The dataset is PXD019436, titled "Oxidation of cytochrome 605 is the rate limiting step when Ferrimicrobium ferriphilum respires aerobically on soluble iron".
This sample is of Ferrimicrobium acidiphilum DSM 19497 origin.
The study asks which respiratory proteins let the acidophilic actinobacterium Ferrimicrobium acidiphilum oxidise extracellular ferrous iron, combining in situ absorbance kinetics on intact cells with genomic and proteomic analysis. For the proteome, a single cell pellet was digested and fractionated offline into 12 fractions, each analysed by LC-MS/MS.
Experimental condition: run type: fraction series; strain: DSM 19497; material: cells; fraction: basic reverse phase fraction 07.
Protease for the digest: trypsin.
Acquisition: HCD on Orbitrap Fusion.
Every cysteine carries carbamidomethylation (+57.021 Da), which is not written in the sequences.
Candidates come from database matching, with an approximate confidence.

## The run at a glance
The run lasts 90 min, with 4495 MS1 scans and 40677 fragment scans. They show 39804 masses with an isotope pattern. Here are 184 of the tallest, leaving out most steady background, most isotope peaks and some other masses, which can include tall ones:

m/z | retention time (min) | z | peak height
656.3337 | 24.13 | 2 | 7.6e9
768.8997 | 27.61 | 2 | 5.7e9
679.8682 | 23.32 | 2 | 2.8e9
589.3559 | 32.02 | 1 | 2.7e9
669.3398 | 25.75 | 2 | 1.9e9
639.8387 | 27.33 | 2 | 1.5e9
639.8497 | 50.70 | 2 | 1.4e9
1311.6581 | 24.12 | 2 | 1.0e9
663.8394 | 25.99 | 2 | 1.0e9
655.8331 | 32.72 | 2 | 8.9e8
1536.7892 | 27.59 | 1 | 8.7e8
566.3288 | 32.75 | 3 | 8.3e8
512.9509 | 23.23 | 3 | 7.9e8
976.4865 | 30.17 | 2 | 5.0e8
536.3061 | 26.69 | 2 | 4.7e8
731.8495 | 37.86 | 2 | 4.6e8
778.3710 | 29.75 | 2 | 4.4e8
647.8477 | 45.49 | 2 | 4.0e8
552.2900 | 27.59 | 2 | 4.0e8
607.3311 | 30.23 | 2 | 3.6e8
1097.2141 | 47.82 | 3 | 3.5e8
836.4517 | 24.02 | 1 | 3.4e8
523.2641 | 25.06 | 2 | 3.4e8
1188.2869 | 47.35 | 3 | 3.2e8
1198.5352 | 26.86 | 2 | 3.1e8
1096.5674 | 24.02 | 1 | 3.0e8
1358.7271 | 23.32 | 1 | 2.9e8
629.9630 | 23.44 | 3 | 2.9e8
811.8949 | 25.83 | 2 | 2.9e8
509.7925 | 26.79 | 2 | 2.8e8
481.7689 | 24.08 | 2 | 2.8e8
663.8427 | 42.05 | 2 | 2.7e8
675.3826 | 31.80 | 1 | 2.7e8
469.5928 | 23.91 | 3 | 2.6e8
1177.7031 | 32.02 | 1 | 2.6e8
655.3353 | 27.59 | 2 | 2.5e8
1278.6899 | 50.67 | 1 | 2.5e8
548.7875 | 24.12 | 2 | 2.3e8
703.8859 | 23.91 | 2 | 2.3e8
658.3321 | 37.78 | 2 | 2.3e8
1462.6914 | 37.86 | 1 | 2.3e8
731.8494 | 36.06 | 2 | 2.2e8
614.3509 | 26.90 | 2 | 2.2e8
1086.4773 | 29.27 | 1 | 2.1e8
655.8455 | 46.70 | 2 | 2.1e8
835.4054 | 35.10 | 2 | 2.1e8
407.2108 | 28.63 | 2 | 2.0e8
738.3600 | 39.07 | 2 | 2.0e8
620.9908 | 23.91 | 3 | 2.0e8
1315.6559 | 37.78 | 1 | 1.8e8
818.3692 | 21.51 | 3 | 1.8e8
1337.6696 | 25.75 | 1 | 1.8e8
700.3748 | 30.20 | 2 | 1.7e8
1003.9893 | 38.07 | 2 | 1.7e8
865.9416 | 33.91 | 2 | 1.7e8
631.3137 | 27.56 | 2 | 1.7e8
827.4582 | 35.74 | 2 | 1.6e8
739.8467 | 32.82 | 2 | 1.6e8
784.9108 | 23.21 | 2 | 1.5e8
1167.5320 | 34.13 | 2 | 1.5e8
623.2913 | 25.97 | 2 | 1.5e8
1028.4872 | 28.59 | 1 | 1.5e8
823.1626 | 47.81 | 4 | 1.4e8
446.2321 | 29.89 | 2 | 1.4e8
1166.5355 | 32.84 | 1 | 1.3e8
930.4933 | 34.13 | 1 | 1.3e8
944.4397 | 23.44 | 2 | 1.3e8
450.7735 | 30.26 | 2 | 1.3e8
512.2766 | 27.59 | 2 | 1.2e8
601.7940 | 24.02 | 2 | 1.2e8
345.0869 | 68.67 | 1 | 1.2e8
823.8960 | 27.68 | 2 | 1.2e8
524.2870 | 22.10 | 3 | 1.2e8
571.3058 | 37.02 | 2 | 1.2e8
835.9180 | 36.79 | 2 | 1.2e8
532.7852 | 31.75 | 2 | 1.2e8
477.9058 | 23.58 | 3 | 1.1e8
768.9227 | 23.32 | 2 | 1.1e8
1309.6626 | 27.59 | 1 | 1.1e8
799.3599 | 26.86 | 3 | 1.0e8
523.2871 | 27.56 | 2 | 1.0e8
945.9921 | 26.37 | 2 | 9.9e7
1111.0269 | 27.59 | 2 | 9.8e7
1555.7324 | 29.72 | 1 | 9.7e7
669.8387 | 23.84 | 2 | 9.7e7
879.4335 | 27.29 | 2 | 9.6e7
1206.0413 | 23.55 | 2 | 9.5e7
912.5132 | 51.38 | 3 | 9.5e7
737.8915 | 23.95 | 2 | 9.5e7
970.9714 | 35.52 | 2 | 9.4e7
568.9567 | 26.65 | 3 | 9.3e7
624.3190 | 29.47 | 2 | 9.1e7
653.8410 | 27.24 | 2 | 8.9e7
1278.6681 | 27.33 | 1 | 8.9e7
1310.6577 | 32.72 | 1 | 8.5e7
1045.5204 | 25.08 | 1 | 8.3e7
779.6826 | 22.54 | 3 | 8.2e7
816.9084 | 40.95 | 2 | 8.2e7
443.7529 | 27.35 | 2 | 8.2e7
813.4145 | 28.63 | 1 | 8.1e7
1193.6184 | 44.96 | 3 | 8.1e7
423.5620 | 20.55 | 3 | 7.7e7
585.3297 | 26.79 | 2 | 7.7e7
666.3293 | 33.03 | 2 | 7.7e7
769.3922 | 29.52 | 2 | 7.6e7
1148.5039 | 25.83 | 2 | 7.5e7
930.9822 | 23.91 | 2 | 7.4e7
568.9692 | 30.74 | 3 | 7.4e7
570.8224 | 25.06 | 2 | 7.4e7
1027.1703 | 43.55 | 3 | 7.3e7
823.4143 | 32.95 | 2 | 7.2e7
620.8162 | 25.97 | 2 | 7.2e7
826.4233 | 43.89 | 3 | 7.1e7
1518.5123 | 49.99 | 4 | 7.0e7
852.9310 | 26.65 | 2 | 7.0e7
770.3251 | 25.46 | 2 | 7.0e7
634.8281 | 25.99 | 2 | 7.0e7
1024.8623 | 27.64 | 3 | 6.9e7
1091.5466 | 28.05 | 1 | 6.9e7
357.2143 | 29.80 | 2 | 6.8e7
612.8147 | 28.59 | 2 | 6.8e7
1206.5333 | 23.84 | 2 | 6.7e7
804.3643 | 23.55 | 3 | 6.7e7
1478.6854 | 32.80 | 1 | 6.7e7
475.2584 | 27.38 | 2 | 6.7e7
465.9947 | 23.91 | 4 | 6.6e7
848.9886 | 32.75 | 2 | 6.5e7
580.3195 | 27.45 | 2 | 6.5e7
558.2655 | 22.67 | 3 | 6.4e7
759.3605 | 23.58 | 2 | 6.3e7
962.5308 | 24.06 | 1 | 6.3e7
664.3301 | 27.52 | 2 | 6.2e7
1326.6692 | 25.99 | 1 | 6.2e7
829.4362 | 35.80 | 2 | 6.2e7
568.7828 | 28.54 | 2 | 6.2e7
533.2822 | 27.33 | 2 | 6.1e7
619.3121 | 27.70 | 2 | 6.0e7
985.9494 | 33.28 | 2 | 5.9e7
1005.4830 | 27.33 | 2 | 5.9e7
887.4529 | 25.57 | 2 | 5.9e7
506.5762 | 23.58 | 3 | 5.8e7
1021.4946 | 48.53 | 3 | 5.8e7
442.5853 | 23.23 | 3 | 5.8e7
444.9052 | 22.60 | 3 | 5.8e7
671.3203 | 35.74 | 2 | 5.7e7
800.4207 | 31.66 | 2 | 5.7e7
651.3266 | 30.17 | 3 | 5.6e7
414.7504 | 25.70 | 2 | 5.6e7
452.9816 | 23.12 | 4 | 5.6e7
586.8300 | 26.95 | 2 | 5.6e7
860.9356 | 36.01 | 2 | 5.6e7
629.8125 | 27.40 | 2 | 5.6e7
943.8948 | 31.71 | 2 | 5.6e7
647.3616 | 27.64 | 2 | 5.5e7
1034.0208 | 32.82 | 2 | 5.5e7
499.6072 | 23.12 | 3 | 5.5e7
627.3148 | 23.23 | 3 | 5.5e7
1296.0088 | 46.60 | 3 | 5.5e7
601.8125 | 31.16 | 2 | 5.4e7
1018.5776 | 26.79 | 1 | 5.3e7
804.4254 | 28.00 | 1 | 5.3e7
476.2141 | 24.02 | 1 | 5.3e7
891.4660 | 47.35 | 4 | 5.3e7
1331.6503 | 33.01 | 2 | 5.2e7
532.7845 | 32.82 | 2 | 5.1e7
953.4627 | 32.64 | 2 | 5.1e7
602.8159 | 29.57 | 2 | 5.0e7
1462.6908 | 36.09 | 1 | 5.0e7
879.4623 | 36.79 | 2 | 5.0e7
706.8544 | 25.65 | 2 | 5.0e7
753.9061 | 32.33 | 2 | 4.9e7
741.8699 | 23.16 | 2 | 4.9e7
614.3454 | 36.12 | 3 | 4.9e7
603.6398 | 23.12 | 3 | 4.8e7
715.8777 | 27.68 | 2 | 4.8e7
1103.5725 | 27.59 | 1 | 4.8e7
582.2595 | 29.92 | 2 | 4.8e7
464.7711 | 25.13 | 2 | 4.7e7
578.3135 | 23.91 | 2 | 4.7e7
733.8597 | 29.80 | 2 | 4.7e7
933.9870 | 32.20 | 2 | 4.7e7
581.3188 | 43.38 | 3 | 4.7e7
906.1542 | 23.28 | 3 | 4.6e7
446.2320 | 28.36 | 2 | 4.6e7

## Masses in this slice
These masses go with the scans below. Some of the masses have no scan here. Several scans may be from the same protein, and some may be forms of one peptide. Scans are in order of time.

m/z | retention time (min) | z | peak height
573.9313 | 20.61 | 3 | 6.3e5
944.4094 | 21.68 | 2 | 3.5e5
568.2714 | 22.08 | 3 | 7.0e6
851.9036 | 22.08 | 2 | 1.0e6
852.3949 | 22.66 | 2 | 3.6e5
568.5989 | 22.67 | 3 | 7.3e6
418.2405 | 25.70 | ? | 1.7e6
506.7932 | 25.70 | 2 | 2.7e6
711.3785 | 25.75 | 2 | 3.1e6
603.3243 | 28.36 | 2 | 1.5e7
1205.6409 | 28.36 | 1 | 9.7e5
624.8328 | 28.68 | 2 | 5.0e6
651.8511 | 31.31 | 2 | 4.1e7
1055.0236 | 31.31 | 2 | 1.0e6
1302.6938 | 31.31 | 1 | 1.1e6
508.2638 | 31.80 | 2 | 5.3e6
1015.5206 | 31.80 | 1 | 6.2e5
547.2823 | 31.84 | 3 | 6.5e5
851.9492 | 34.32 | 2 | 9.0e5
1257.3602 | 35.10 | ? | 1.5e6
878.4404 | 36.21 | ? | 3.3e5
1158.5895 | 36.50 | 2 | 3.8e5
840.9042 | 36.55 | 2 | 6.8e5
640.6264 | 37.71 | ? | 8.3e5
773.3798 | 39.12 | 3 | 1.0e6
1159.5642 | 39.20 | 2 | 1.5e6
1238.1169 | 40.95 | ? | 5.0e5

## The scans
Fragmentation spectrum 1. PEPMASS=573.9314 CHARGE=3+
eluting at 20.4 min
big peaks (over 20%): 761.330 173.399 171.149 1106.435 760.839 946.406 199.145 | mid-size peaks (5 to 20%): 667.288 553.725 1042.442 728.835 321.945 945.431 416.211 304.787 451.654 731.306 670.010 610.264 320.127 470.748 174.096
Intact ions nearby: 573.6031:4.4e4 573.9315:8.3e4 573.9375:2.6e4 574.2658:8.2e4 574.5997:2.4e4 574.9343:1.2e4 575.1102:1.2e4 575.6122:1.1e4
Peak annotations:
y8 946.41
y9 +C 1106.44
y9++ 553.73
y10++ +I 610.26
y11++ +N 667.29
y13++ +ST 761.33
b2 +VV 199.15
y9-CH4SO 1042.44
a2 171.15
Best candidate: VVSTNICGSDQ[Deamidated]HM[Oxidation]VR
Assignment confidence: favoured, 80%
Not ruled out: none
Protein: Glutathione-independent formaldehyde dehydrogenase (fdhA, A0A0D8FW21), if the peptide is right

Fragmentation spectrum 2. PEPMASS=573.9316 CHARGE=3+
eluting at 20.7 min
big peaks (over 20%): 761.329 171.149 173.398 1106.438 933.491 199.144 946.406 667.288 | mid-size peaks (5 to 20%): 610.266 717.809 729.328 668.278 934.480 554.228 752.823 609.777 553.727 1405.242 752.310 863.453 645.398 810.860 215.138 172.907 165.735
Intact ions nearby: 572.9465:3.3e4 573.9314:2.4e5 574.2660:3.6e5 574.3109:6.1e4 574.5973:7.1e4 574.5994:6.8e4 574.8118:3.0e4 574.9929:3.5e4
Peak annotations:
y8 946.41
y9 +C 1106.44
y9++ 553.73
y10++ +I 610.27
y11++ +N 667.29
y12++ +T 717.81
y13++ +S 761.33
y14++ +V 810.86
b2 +VV 199.14
y13-CH4SO++ 729.33
a2 171.15
y9++ iso1 554.23
Best candidate: VVSTNICGSDQ[Deamidated]HM[Oxidation]VR
Assignment confidence: probable, 85%
Not ruled out: none
Protein: Glutathione-independent formaldehyde dehydrogenase (fdhA, A0A0D8FW21)

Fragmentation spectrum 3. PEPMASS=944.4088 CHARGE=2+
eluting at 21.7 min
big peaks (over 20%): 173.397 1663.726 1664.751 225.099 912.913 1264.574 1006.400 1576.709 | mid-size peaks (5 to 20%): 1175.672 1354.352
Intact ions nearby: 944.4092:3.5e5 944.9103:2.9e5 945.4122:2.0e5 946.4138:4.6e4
Peak annotations:
y13 1576.71
y14 +S 1663.73
b2 +SH 225.10
b9 1006.40
y11-CH4SO 1264.57
Best candidate: SHSFTTGQCPVM[Oxidation]SYNR
Assignment confidence: uncertain, 60%
Not ruled out: none
Protein: Glutathione-independent formaldehyde dehydrogenase (fdhA, A0A0D8FW21), if the peptide is right

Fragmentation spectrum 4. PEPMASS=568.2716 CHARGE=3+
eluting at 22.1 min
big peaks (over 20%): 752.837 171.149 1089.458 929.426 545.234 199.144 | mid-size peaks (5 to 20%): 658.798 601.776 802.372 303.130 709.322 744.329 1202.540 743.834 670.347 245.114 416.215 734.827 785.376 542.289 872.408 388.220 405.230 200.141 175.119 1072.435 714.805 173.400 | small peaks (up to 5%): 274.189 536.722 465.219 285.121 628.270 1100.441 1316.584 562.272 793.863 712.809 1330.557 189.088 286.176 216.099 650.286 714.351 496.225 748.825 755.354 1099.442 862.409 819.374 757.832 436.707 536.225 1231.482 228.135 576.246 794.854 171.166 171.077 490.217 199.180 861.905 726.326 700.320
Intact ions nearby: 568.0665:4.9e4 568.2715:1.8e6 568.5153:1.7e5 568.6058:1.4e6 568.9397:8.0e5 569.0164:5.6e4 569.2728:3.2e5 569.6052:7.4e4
Relative to scan 2, the neutral mass is about 16.98 Da lighter. Recurring here: scan 2's b2. Shifted by that mass, divided by the ion's charge: that scan's y8 to 929.43, y9 to 1089.46, y9++ to 545.23, y10++ to 601.78, y11++ to 658.80.
Peak annotations:
y1 +R 175.12
y2 +V 274.19
y3 +M 405.23
y4 +H 542.29
y5 +Q 670.35
y6 +D 785.38
y7 +S 872.41
y7++ 436.71
y8 +G 929.43
y8++ 465.22
y9 +C 1089.46
y9++ 545.23
y10 +I 1202.54
y10++ 601.78
y11 +N 1316.58
y11++ 658.80
y12++ +T 709.32
y13++ +S 752.84
y14++ +V 802.37
b2 +VV 199.14
b3 +S 286.18
y9-NH3 1072.44
y9-H2O++ 536.23
y9-NH3++ 536.72
y11-NH3++ 650.29
y12-H2O++ 700.32
y13-H2O++ 743.83
y13-NH3++ 744.33
y14-NH3++ 793.86
a2 171.15
precursor-H2O+++ 562.27
internal-ST-H2O 171.08
internal-ST 189.09
internal-NI-CO 200.14
internal-TN 216.10
internal-NI 228.14
internal-STN-H2O 285.12
internal-STN 303.13
internal-STNI 416.22
Best candidate: VVSTNICGSDQHMVR
Assignment confidence: secure, 99%
Not ruled out: none
Protein: Glutathione-independent formaldehyde dehydrogenase (fdhA, A0A0D8FW21)

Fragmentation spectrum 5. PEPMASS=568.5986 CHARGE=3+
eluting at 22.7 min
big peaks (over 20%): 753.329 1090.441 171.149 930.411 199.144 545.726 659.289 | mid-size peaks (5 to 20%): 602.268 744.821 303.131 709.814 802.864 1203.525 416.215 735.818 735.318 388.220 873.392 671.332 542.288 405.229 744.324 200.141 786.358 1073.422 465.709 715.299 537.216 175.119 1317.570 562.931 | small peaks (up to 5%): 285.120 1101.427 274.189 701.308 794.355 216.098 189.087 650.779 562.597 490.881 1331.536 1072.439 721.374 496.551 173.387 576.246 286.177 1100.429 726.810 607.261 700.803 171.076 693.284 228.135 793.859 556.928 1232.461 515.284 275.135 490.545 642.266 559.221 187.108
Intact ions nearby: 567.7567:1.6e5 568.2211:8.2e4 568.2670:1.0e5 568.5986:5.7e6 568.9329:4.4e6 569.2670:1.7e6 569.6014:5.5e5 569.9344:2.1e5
Relative to scan 4, this peptide measures about 0.98 Da heavier. The peaks in common include scan 4's b2, b3, y1, y2, y3 and y4. Shifted by that mass, divided by the ion's charge: that scan's y5 to 671.33, y6 to 786.36, y7 to 873.39, y8 to 930.41, y8++ to 465.71.
Peak annotations:
y1 +R 175.12
y2 +V 274.19
y3 +M 405.23
y4 +H 542.29
y5 +Q[Deamidated] 671.33
y6 +D 786.36
y7 +S 873.39
y8 +G 930.41
y8++ 465.71
y9 +C 1090.44
y9++ 545.73
y10 +I 1203.53
y10++ 602.27
y11 +N 1317.57
y11++ 659.29
y12++ +T 709.81
y13++ +S 753.33
y14++ +V 802.86
b2 +VV 199.14
b3 +S 286.18
y9-H2O 1072.44
y9-NH3 1073.42
y9-NH3++ 537.22
y11-NH3++ 650.78
y12-H2O++ 700.80
y13-H2O++ 744.32
y13-NH3++ 744.82
y14-H2O++ 793.86
y14-NH3++ 794.36
a2 171.15
precursor-H2O+++ 562.60
precursor-NH3+++ 562.93
internal-ST-H2O 171.08
internal-VS 187.11
internal-ST 189.09
internal-NI-CO 200.14
internal-TN 216.10
internal-NI 228.14
internal-STN-H2O 285.12
internal-STN 303.13
internal-STNI 416.22
y12-H2O++ iso1 701.31
Best candidate: VVSTNICGSDQ[Deamidated]HMVR
Assignment confidence: secure, 99%
Not ruled out: none
Protein: Glutathione-independent formaldehyde dehydrogenase (fdhA, A0A0D8FW21)

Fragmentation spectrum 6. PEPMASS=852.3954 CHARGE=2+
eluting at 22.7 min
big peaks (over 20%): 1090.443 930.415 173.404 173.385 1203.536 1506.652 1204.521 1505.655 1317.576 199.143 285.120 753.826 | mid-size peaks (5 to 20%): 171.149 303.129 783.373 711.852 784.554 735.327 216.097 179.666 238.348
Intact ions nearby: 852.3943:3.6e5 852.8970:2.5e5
Same neutral mass as scan 5, at another charge and at about the same time. Recurring here: scan 5's b2, y8, y9, y10 and y11.
Peak annotations:
y8 930.42
y9 +C 1090.44
y10 +I 1203.54
y11 +N 1317.58
y13 +ST 1505.66
b2 +VV 199.14
a2 171.15
internal-STN-H2O 285.12
internal-STN 303.13
y13 iso1 1506.65
Best candidate: VVSTNICGSDQ[Deamidated]HMVR
Assignment confidence: favoured, 80%
Not ruled out: none
Protein: Glutathione-independent formaldehyde dehydrogenase (fdhA, A0A0D8FW21), if the peptide is right

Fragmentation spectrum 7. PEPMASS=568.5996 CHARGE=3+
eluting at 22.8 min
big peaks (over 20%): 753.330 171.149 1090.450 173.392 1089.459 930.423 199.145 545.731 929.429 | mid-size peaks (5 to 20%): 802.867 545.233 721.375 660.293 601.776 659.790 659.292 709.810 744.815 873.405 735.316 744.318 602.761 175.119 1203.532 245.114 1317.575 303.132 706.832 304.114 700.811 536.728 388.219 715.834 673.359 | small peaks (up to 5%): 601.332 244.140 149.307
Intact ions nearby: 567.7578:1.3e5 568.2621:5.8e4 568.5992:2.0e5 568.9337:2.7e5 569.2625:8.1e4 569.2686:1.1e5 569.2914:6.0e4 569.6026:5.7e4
The same precursor as scan 5 and at about the same time. Shared peaks include scan 5's y9, y9++, y10, y11, y11++, y12++, y13++ and y14++.
Peak annotations:
y1 +R 175.12
y7 873.41
y8 +G 930.42
y9 +C 1090.45
y9++ 545.73
y10 +I 1203.53
y11 +N 1317.58
y11++ 659.29
y12++ +T 709.81
y13++ +S 753.33
y14++ +V 802.87
b2 +VV 199.15
y9-H2O++ 536.73
y12-H2O++ 700.81
y13-H2O++ 744.32
y13-NH3++ 744.82
a2 171.15
internal-STN 303.13
y11++ iso1 659.79
y11++ iso2 660.29
Best candidate: VVSTNICGSDQ[Deamidated]HMVR
Assignment confidence: uncertain, 60%
Not ruled out: VVSTN[Deamidated]ICGSDQHMVR, outside chance, 30%
Protein: Glutathione-independent formaldehyde dehydrogenase (fdhA, A0A0D8FW21)

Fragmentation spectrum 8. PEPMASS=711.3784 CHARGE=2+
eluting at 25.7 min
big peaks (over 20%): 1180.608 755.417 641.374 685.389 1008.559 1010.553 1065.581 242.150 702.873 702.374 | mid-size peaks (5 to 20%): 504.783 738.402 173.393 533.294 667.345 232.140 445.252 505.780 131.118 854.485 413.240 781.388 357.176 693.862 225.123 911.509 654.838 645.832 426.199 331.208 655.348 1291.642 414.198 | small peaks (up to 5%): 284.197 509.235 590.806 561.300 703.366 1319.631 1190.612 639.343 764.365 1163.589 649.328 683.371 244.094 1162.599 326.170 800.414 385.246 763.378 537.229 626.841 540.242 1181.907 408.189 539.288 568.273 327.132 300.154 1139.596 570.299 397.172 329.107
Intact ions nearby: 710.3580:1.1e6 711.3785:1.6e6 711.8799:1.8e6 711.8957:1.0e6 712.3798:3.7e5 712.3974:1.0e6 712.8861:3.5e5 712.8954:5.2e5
Peak annotations:
y2 +GR 232.14
y3 +V 331.21
y4 +N 445.25
y6 +PV 641.37
y7 +N 755.42
y8 +V 854.49
y9 +G 911.51
y10 +P 1008.56
y10++ 504.78
y11 +G 1065.58
y11++ 533.29
y12 +D 1180.61
y12++ 590.81
y13++ +Q 654.84
b2 +LQ 242.15
b3 +D 357.18
b4 +G 414.20
b6 +PG 568.27
b7 +V 667.35
b8 +N 781.39
b12 1190.61
y12-H2O 1162.60
y12-NH3 1163.59
y13-NH3 1291.64
y13-H2O++ 645.83
b2-NH3 225.12
b4-NH3 397.17
b7-H2O 649.33
b8-H2O 763.38
b8-NH3 764.37
a7 639.34
precursor-H2O++ 702.37
internal-QD 244.09
internal-DGPG 327.13
precursor-H2O++ iso1 702.87
Best candidate: LQDGPGVNPVNVGR
Assignment confidence: secure, 99%
Not ruled out: none
Protein: Glutathione-independent formaldehyde dehydrogenase (fdhA, A0A0D8FW21)

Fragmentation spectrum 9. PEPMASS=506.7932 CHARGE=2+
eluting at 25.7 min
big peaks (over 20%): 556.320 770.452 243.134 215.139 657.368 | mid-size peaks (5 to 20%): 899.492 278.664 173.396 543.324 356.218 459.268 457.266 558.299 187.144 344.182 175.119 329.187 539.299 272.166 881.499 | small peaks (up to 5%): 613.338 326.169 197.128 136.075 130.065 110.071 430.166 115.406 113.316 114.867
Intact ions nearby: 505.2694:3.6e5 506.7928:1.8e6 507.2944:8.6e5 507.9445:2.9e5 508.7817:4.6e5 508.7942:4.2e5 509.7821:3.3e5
Peak annotations:
y1 +R 175.12
y5 459.27
y6 +P 556.32
y6++ 278.66
y7 +T 657.37
y7++ 329.19
y8 +L 770.45
y9 +E 899.49
b2 +IE 243.13
b3 +L 356.22
b4 +T 457.27
y6-NH3 539.30
a2 215.14
internal-ELT-H2O 326.17
internal-ELT 344.18
Best candidate: IELTPGAGVR
Assignment confidence: secure, 99%
Not ruled out: none
Protein: Cna protein B-type domain protein (FEAC_27460, A0A0D8FQT9)

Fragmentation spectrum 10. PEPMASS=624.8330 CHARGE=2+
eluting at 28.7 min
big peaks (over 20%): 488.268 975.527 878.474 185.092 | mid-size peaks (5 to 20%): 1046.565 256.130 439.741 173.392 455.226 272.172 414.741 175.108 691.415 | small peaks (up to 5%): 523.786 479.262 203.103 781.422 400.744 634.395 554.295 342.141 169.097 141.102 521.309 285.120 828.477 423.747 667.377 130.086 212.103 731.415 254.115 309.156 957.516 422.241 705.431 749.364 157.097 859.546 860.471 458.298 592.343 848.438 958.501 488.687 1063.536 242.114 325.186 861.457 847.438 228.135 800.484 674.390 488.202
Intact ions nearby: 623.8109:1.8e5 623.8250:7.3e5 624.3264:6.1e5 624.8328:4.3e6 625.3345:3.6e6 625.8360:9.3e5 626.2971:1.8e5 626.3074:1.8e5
Peak annotations:
y2 +HE 285.12
y3 +G 342.14
y4 +L 455.23
y5 +V 554.30
y6 +L 667.38
y7 +N 781.42
y8 +P 878.47
y8++ 439.74
y9 +P 975.53
y9++ 488.27
y10 +A 1046.57
y10++ 523.79
b2 +TT 203.10
y6-H2O++ 325.19
y8-H2O 860.47
y9-H2O 957.52
y9-NH3 958.50
y9-H2O++ 479.26
b2-H2O 185.09
b3-H2O 256.13
a2 175.11
internal-AP-CO 141.10
internal-AP 169.10
internal-PN 212.10
internal-NL 228.14
internal-PPN 309.16
internal-PPNL 422.24
internal-PPNLV 521.31
internal-PPNLVL 634.40
Best candidate: TTAPPNLVLGHE
Assignment confidence: secure, 99%
Not ruled out: none
Protein: Glutathione-independent formaldehyde dehydrogenase (fdhA, A0A0D8FW21)

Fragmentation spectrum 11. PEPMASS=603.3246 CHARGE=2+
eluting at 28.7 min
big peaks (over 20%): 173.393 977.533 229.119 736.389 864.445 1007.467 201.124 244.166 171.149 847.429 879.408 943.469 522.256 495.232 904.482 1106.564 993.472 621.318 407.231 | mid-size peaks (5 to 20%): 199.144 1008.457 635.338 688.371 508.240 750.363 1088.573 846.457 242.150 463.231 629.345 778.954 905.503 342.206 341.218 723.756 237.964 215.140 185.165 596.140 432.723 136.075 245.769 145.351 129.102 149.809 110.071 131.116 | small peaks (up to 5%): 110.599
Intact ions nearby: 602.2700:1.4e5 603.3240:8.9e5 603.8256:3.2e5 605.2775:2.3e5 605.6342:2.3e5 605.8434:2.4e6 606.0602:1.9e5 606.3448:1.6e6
Peak annotations:
y2 +PK 244.17
y3 +Y 407.23
y4 +D 522.26
y5 +I 635.34
y6 +T 736.39
y7 +Q 864.45
y7++ 432.72
y8 +I 977.53
y9 +E 1106.56
b2 +VE 229.12
b3 +I 342.21
y1-H2O 129.10
y7-NH3 847.43
y9-H2O 1088.57
a2 201.12
internal-TI 215.14
internal-IQ 242.15
immonium Y 136.08
Best candidate: VEIQTIDYPK
Assignment confidence: secure, 99%
Not ruled out: none
Protein: Glutathione-independent formaldehyde dehydrogenase (fdhA, A0A0D8FW21)

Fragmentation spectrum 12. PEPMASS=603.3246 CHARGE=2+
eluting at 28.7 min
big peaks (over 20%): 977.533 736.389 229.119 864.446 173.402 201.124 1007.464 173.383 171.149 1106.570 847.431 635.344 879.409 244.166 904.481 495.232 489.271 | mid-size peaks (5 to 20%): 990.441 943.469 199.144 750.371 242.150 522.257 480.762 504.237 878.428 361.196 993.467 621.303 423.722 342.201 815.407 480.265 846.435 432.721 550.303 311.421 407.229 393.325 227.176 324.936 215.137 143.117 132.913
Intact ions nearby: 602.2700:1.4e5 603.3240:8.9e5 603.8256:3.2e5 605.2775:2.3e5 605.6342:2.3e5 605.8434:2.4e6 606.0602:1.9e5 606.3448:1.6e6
The same precursor as scan 11 and at about the same time. Recurring here: that scan's y2, y3, y4, y5, y6, y7, y8 and y9.
Peak annotations:
y2 +PK 244.17
y3 +Y 407.23
y4 +D 522.26
y5 +I 635.34
y6 +T 736.39
y7 +Q 864.45
y8 +I 977.53
y8++ 489.27
y9 +E 1106.57
b2 +VE 229.12
b3 +I 342.20
y7-H2O 846.44
y7-H2O++ 423.72
y8-H2O++ 480.27
y8-NH3++ 480.76
a2 201.12
internal-IQ 242.15
Best candidate: VEIQTIDYPK
Assignment confidence: secure, 99%
Not ruled out: none
Protein: Glutathione-independent formaldehyde dehydrogenase (fdhA, A0A0D8FW21)

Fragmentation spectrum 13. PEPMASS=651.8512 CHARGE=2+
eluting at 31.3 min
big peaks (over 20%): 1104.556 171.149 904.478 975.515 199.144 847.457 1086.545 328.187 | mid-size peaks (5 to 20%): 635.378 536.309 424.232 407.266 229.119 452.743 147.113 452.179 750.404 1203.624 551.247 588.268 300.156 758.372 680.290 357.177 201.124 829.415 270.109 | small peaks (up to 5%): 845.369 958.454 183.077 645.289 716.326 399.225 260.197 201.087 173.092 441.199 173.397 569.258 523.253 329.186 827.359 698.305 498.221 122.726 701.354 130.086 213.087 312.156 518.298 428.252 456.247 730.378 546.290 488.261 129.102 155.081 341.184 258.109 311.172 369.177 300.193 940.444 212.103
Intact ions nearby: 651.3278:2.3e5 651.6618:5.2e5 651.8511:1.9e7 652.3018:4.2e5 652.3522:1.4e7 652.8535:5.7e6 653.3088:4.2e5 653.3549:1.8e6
Peak annotations:
y1 +K 147.11
y2 +I 260.20
y3 +F 407.27
y4 +E 536.31
y5 +V 635.38
y6 +D 750.40
y7 +P 847.46
y7++ 424.23
y8 +G 904.48
y8++ 452.74
y9 +A 975.52
y9++ 488.26
y10 +E 1104.56
y11 +V 1203.62
b2 +VV 199.14
b3 +E 328.19
b4 +A 399.23
b5 +G 456.25
y1-H2O 129.10
y1-NH3 130.09
y4-H2O 518.30
y10-H2O 1086.55
a2 171.15
a3 300.19
a5 428.25
internal-GP 155.08
internal-EA-CO 173.09
internal-EA-H2O 183.08
internal-EA 201.09
internal-VE-CO 201.12
internal-PD 213.09
internal-VE 229.12
internal-EAG 258.11
internal-GPD 270.11
internal-VEA 300.16
internal-PDV 312.16
internal-VEAG 357.18
internal-GPDV 369.18
internal-PDVE 441.20
internal-PDVEF 588.27
internal-PDVEFI 701.35
Best candidate: VVEAGPDVEFIK
Assignment confidence: secure, 99%
Not ruled out: none
Protein: Glutathione-independent formaldehyde dehydrogenase (fdhA, A0A0D8FW21)

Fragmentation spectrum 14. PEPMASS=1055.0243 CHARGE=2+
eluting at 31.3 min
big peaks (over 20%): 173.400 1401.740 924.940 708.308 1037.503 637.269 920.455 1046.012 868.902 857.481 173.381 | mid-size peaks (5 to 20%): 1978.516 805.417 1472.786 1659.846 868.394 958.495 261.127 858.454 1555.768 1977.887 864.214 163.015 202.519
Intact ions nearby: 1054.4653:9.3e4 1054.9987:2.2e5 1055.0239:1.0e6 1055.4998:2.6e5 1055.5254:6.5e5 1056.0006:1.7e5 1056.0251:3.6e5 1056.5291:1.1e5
Peak annotations:
y7 805.42
y8 +N[Deamidated] 920.46
y13 1401.74
y14 +A 1472.79
b8 637.27
b9 +A 708.31
precursor-H2O++ 1046.01
Best candidate: GHGAGAGEAPATVLN[Deamidated]DIMTVAR
Assignment confidence: uncertain, 60%
Not ruled out: none
Protein: Glutathione-independent formaldehyde dehydrogenase (fdhA, A0A0D8FW21), if the peptide is right

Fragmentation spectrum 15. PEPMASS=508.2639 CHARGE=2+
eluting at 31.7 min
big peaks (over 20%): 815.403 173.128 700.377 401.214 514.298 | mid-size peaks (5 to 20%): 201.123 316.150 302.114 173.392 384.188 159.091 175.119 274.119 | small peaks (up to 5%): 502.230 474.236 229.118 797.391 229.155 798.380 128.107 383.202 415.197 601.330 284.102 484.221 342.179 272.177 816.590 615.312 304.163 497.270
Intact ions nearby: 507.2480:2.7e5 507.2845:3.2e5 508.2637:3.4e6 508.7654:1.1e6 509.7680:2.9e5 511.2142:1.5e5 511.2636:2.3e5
Peak annotations:
y1 +R 175.12
y2 +E 304.16
y3 +P 401.21
y4 +I 514.30
y5 +W 700.38
y6 +D 815.40
b2 +SI 201.12
b3 +D 316.15
b4 +W 502.23
b5 +I 615.31
y3-H2O 383.20
y3-NH3 384.19
y4-NH3 497.27
y5-NH3++ 342.18
y6-H2O 797.39
y6-NH3 798.38
b4-H2O 484.22
a2 173.13
a4 474.24
internal-ID 229.12
internal-DW-CO 274.12
internal-DW 302.11
internal-IDW 415.20
immonium W 159.09
Best candidate: SIDWIPER
Assignment confidence: secure, 99%
Not ruled out: none
Protein: Permease for cytosine/purine, uracil, thiamine, allantoin (FEAC_11380, A0A0D8FXL2)

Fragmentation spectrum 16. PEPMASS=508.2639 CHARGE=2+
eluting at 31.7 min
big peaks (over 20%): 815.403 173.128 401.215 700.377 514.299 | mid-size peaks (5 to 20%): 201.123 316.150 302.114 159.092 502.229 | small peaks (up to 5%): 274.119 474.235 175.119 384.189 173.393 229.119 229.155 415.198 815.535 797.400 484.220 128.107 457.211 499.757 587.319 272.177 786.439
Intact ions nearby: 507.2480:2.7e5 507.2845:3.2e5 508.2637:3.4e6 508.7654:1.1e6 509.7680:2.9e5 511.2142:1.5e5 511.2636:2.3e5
Same precursor as scan 15 and at about the same time. Recurring here: that scan's b2, b3, b4, y1, y3, y4, y5 and y6.
Peak annotations:
y1 +R 175.12
y3 +PE 401.22
y4 +I 514.30
y5 +W 700.38
y6 +D 815.40
b2 +SI 201.12
b3 +D 316.15
b4 +W 502.23
y3-NH3 384.19
y6-H2O 797.40
b4-H2O 484.22
a2 173.13
a4 474.24
internal-ID 229.12
internal-DW-CO 274.12
internal-DW 302.11
internal-IDW 415.20
immonium W 159.09
Best candidate: SIDWIPER
Assignment confidence: secure, 99%
Not ruled out: none
Protein: Permease for cytosine/purine, uracil, thiamine, allantoin (FEAC_11380, A0A0D8FXL2)

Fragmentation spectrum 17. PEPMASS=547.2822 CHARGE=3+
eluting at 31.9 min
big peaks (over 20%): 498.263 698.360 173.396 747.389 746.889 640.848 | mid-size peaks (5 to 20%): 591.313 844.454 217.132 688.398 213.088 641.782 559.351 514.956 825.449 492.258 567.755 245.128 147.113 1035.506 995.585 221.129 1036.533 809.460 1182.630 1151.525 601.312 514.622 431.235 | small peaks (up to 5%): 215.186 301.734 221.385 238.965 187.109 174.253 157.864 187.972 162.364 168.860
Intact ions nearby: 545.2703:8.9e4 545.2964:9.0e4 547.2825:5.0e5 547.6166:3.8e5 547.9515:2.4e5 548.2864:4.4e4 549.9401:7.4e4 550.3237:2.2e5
Peak annotations:
y1 +K 147.11
y5 559.35
y6 +E 688.40
y7 +H 825.45
y11++ 591.31
y12++ +V 640.85
y13++ +D 698.36
y14++ +P 746.89
y14+++ 498.26
b2 +FP 245.13
a2 217.13
y14++ iso1 747.39
Best candidate: FPDVGEGLHEAQ[Deamidated]IVK
Assignment confidence: probable, 90%
Not ruled out: none
Protein: Dihydrolipoamide acetyltransferase component of pyruvate dehydrogenase complex (pdhC2, A0A0D8FX82)

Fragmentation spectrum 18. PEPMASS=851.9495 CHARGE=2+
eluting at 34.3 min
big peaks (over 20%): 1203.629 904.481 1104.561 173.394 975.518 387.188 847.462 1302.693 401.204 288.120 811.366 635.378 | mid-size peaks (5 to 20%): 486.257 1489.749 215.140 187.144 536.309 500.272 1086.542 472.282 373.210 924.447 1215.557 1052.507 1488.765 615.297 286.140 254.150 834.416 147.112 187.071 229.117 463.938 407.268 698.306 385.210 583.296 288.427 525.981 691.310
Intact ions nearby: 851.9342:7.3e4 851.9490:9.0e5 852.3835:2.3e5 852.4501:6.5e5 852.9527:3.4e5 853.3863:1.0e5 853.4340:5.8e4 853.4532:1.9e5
Compared with scan 13, the neutral mass is about 400.20 Da heavier. The peaks in common include that scan's y3, y4, y5, y7, y8, y9, y10 and y11.
Peak annotations:
y1 +K 147.11
y3 +FI 407.27
y4 +E 536.31
y5 +V 635.38
y7 +PD 847.46
y8 +G 904.48
y9 +A 975.52
y10 +E 1104.56
y11 +V 1203.63
y12 +V 1302.69
y14 +GE 1488.77
b2 +IT 215.14
b4 +GE 401.20
b5 +V 500.27
y10-H2O 1086.54
b3-H2O 254.15
a2 187.14
a4 373.21
internal-GE 187.07
internal-EV 229.12
internal-GEV 286.14
internal-TGE 288.12
internal-GEVV 385.21
internal-TGEV 387.19
Best candidate: ITGEVVEAGPDVEFIK
Assignment confidence: secure, 99%
Not ruled out: none
Protein: Glutathione-independent formaldehyde dehydrogenase (fdhA, A0A0D8FW21)

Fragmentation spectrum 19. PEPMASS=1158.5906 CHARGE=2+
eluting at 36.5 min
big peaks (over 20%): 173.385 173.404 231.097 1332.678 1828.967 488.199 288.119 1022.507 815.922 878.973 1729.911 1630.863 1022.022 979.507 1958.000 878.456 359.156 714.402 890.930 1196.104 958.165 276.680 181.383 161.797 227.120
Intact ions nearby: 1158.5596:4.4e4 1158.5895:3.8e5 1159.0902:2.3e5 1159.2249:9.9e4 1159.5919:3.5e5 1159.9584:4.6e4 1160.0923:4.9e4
Peak annotations:
y2 +PD 231.10
y3 +G 288.12
y4 +A 359.16
y5 +E 488.20
y20++ 1022.02
b16++ 815.92
b17 +V 1729.91
b18 +V 1828.97
b19++ +E 979.51
Best candidate: TTAPPNLVLGHEITGEVVEAGPD
Assignment confidence: probable, 90%
Not ruled out: none
Protein: Glutathione-independent formaldehyde dehydrogenase (fdhA, A0A0D8FW21)

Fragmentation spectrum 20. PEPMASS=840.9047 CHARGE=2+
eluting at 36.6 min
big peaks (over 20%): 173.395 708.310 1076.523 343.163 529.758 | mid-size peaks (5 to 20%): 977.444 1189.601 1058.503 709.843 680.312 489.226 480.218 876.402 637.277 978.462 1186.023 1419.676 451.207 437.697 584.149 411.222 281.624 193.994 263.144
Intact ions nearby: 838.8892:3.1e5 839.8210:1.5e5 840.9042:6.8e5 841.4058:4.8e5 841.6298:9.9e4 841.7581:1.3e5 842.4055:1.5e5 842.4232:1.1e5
Peak annotations:
y2 +IM 263.14
b6 451.21
b8 +GE 637.28
b9 +A 708.31
b11 +PA 876.40
b12 +T 977.44
b12++ 489.23
b13 +V 1076.52
b14 +L 1189.60
b16++ +ND 709.84
b12-H2O++ 480.22
b13-H2O 1058.50
b13-H2O++ 529.76
a9 680.31
internal-LND 343.16
Best candidate: GHGAGAGEAPATVLNDIM
Assignment confidence: probable, 90%
Not ruled out: none
Protein: Glutathione-independent formaldehyde dehydrogenase (fdhA, A0A0D8FW21)

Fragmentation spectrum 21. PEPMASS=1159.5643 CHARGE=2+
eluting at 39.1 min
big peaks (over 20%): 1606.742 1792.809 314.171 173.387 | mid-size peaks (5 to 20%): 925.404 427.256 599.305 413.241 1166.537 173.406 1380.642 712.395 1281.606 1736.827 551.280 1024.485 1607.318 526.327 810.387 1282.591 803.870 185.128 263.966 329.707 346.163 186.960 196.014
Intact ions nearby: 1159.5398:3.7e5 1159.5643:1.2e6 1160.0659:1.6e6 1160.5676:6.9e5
Peak annotations:
y5 551.28
y7 +CV 810.39
y8 +D 925.40
y9 +V 1024.49
y11 +AA 1166.54
y13 +VD 1380.64
y15 +PE 1606.74
y15++ 803.87
y17 +GE 1792.81
b2 +IA 185.13
b3 +E 314.17
b4 +L 427.26
b5 +V 526.33
b7 +GE 712.40
internal-AELV 413.24
Best candidate: IAELVGEPEVDAAVDCVGFEAK
Assignment confidence: secure, 99%
Not ruled out: none
Protein: Glutathione-independent formaldehyde dehydrogenase (fdhA, A0A0D8FW21)

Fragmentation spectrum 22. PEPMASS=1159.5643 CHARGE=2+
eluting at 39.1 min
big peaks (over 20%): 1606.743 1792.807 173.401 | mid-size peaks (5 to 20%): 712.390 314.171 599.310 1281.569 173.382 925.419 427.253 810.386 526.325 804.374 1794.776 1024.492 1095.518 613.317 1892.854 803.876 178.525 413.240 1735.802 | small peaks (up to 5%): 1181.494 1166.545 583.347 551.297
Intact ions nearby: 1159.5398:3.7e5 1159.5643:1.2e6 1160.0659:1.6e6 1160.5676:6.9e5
The same precursor as scan 21 and at about the same time. Recurring here: scan 21's b5, b7, y7, y8, y11, y15, y15++ and y17.
Peak annotations:
y7 810.39
y8 +D 925.42
y10 +AV 1095.52
y11 +A 1166.55
y12 +D 1281.57
y15 +PEV 1606.74
y15++ 803.88
y16 +E 1735.80
y17 +G 1792.81
b3 +IAE 314.17
b4 +L 427.25
b5 +V 526.33
b6 +G 583.35
b7 +E 712.39
internal-AELV 413.24
y15++ iso1 804.37
Best candidate: IAELVGEPEVDAAVDCVGFEAK
Assignment confidence: secure, 99%
Not ruled out: none
Protein: Glutathione-independent formaldehyde dehydrogenase (fdhA, A0A0D8FW21)

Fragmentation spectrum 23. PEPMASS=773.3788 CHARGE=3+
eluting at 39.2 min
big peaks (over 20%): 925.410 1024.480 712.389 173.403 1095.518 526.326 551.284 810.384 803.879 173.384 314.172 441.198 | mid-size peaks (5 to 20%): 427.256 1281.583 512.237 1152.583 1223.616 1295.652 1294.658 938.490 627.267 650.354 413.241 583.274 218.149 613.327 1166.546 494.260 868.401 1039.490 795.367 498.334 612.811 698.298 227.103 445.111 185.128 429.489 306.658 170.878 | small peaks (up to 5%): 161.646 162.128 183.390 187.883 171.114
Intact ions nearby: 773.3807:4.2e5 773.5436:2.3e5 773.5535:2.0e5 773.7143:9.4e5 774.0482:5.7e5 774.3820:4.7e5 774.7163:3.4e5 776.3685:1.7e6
The same neutral mass as scan 21, in a different charge state and at about the same time. The peaks in common include that scan's b5, b7, y5, y7, y8, y9, y11 and y15++.
Peak annotations:
y2 +AK 218.15
y4 +FE 494.26
y5 +G 551.28
y6 +V 650.35
y7 +C 810.38
y8 +D 925.41
y9 +V 1024.48
y10 +A 1095.52
y11 +A 1166.55
y12 +D 1281.58
y15++ +PEV 803.88
y16++ +E 868.40
b2 +IA 185.13
b3 +E 314.17
b4 +L 427.26
b5 +V 526.33
b7 +GE 712.39
b9 +PE 938.49
b11 +VD 1152.58
b12 +A 1223.62
b13 +A 1294.66
y15-NH3++ 795.37
a5 498.33
internal-AV 171.11
internal-EP 227.10
internal-AELV 413.24
internal-PEVD 441.20
internal-PEVDA 512.24
internal-PEVDAA 583.27
b13 iso1 1295.65
Best candidate: IAELVGEPEVDAAVDCVGFEAK
Assignment confidence: secure, 99%
Not ruled out: none
Protein: Glutathione-independent formaldehyde dehydrogenase (fdhA, A0A0D8FW21)

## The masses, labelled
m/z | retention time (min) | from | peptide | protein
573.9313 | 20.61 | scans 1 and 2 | VVSTNICGSDQ[Deamidated]HM[Oxidation]VR | fdhA
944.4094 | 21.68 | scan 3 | SHSFTTGQCPVM[Oxidation]SYNR (uncertain) | fdhA, if the peptide is right
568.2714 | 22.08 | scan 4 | VVSTNICGSDQHMVR | fdhA
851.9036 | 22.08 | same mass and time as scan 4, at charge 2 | VVSTNICGSDQHMVR | fdhA
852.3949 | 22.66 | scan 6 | VVSTNICGSDQ[Deamidated]HMVR (uncertain) | fdhA, if the peptide is right
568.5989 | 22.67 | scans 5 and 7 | VVSTNICGSDQ[Deamidated]HMVR | fdhA
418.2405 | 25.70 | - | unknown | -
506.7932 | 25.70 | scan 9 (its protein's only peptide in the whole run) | IELTPGAGVR | Cna protein B-type domain protein (A0A0D8FQT9) (rests on one peptide)
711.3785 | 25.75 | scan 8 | LQDGPGVNPVNVGR | fdhA
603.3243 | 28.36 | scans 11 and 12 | VEIQTIDYPK | fdhA
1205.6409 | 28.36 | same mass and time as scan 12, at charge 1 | VEIQTIDYPK | fdhA
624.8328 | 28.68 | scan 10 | TTAPPNLVLGHE | fdhA
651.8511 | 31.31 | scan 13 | VVEAGPDVEFIK | fdhA
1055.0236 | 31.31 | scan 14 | GHGAGAGEAPATVLN[Deamidated]DIMTVAR (uncertain) | fdhA, if the peptide is right
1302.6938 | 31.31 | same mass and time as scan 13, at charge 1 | VVEAGPDVEFIK | fdhA
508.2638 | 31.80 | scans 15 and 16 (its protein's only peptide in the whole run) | SIDWIPER | Permease for cytosine/purine, uracil, thiamine, allantoin (A0A0D8FXL2) (rests on one peptide)
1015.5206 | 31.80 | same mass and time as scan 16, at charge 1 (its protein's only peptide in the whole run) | SIDWIPER | Permease for cytosine/purine, uracil, thiamine, allantoin (A0A0D8FXL2) (rests on one peptide)
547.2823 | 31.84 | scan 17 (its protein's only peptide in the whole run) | FPDVGEGLHEAQ[Deamidated]IVK | pdhC2 (rests on one peptide)
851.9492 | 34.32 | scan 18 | ITGEVVEAGPDVEFIK | fdhA
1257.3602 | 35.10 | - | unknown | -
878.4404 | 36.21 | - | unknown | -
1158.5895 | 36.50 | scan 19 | TTAPPNLVLGHEITGEVVEAGPD | fdhA
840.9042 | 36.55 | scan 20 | GHGAGAGEAPATVLNDIM | fdhA
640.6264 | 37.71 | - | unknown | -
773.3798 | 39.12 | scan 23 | IAELVGEPEVDAAVDCVGFEAK | fdhA
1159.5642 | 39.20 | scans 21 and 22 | IAELVGEPEVDAAVDCVGFEAK | fdhA
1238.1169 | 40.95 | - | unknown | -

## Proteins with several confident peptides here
- Scans 2, 4, 5, 7, 8, 10, 11, 12, 13, 18, 19, 20, 21, 22 and 23: 9 peptides of Glutathione-independent formaldehyde dehydrogenase (fdhA, A0A0D8FW21). These scans cover residues 15-24, 27-40, 50-64, 67-94 and 256-295 of its 405 residues. Scans 1, 3, 6 and 14 may belong here too.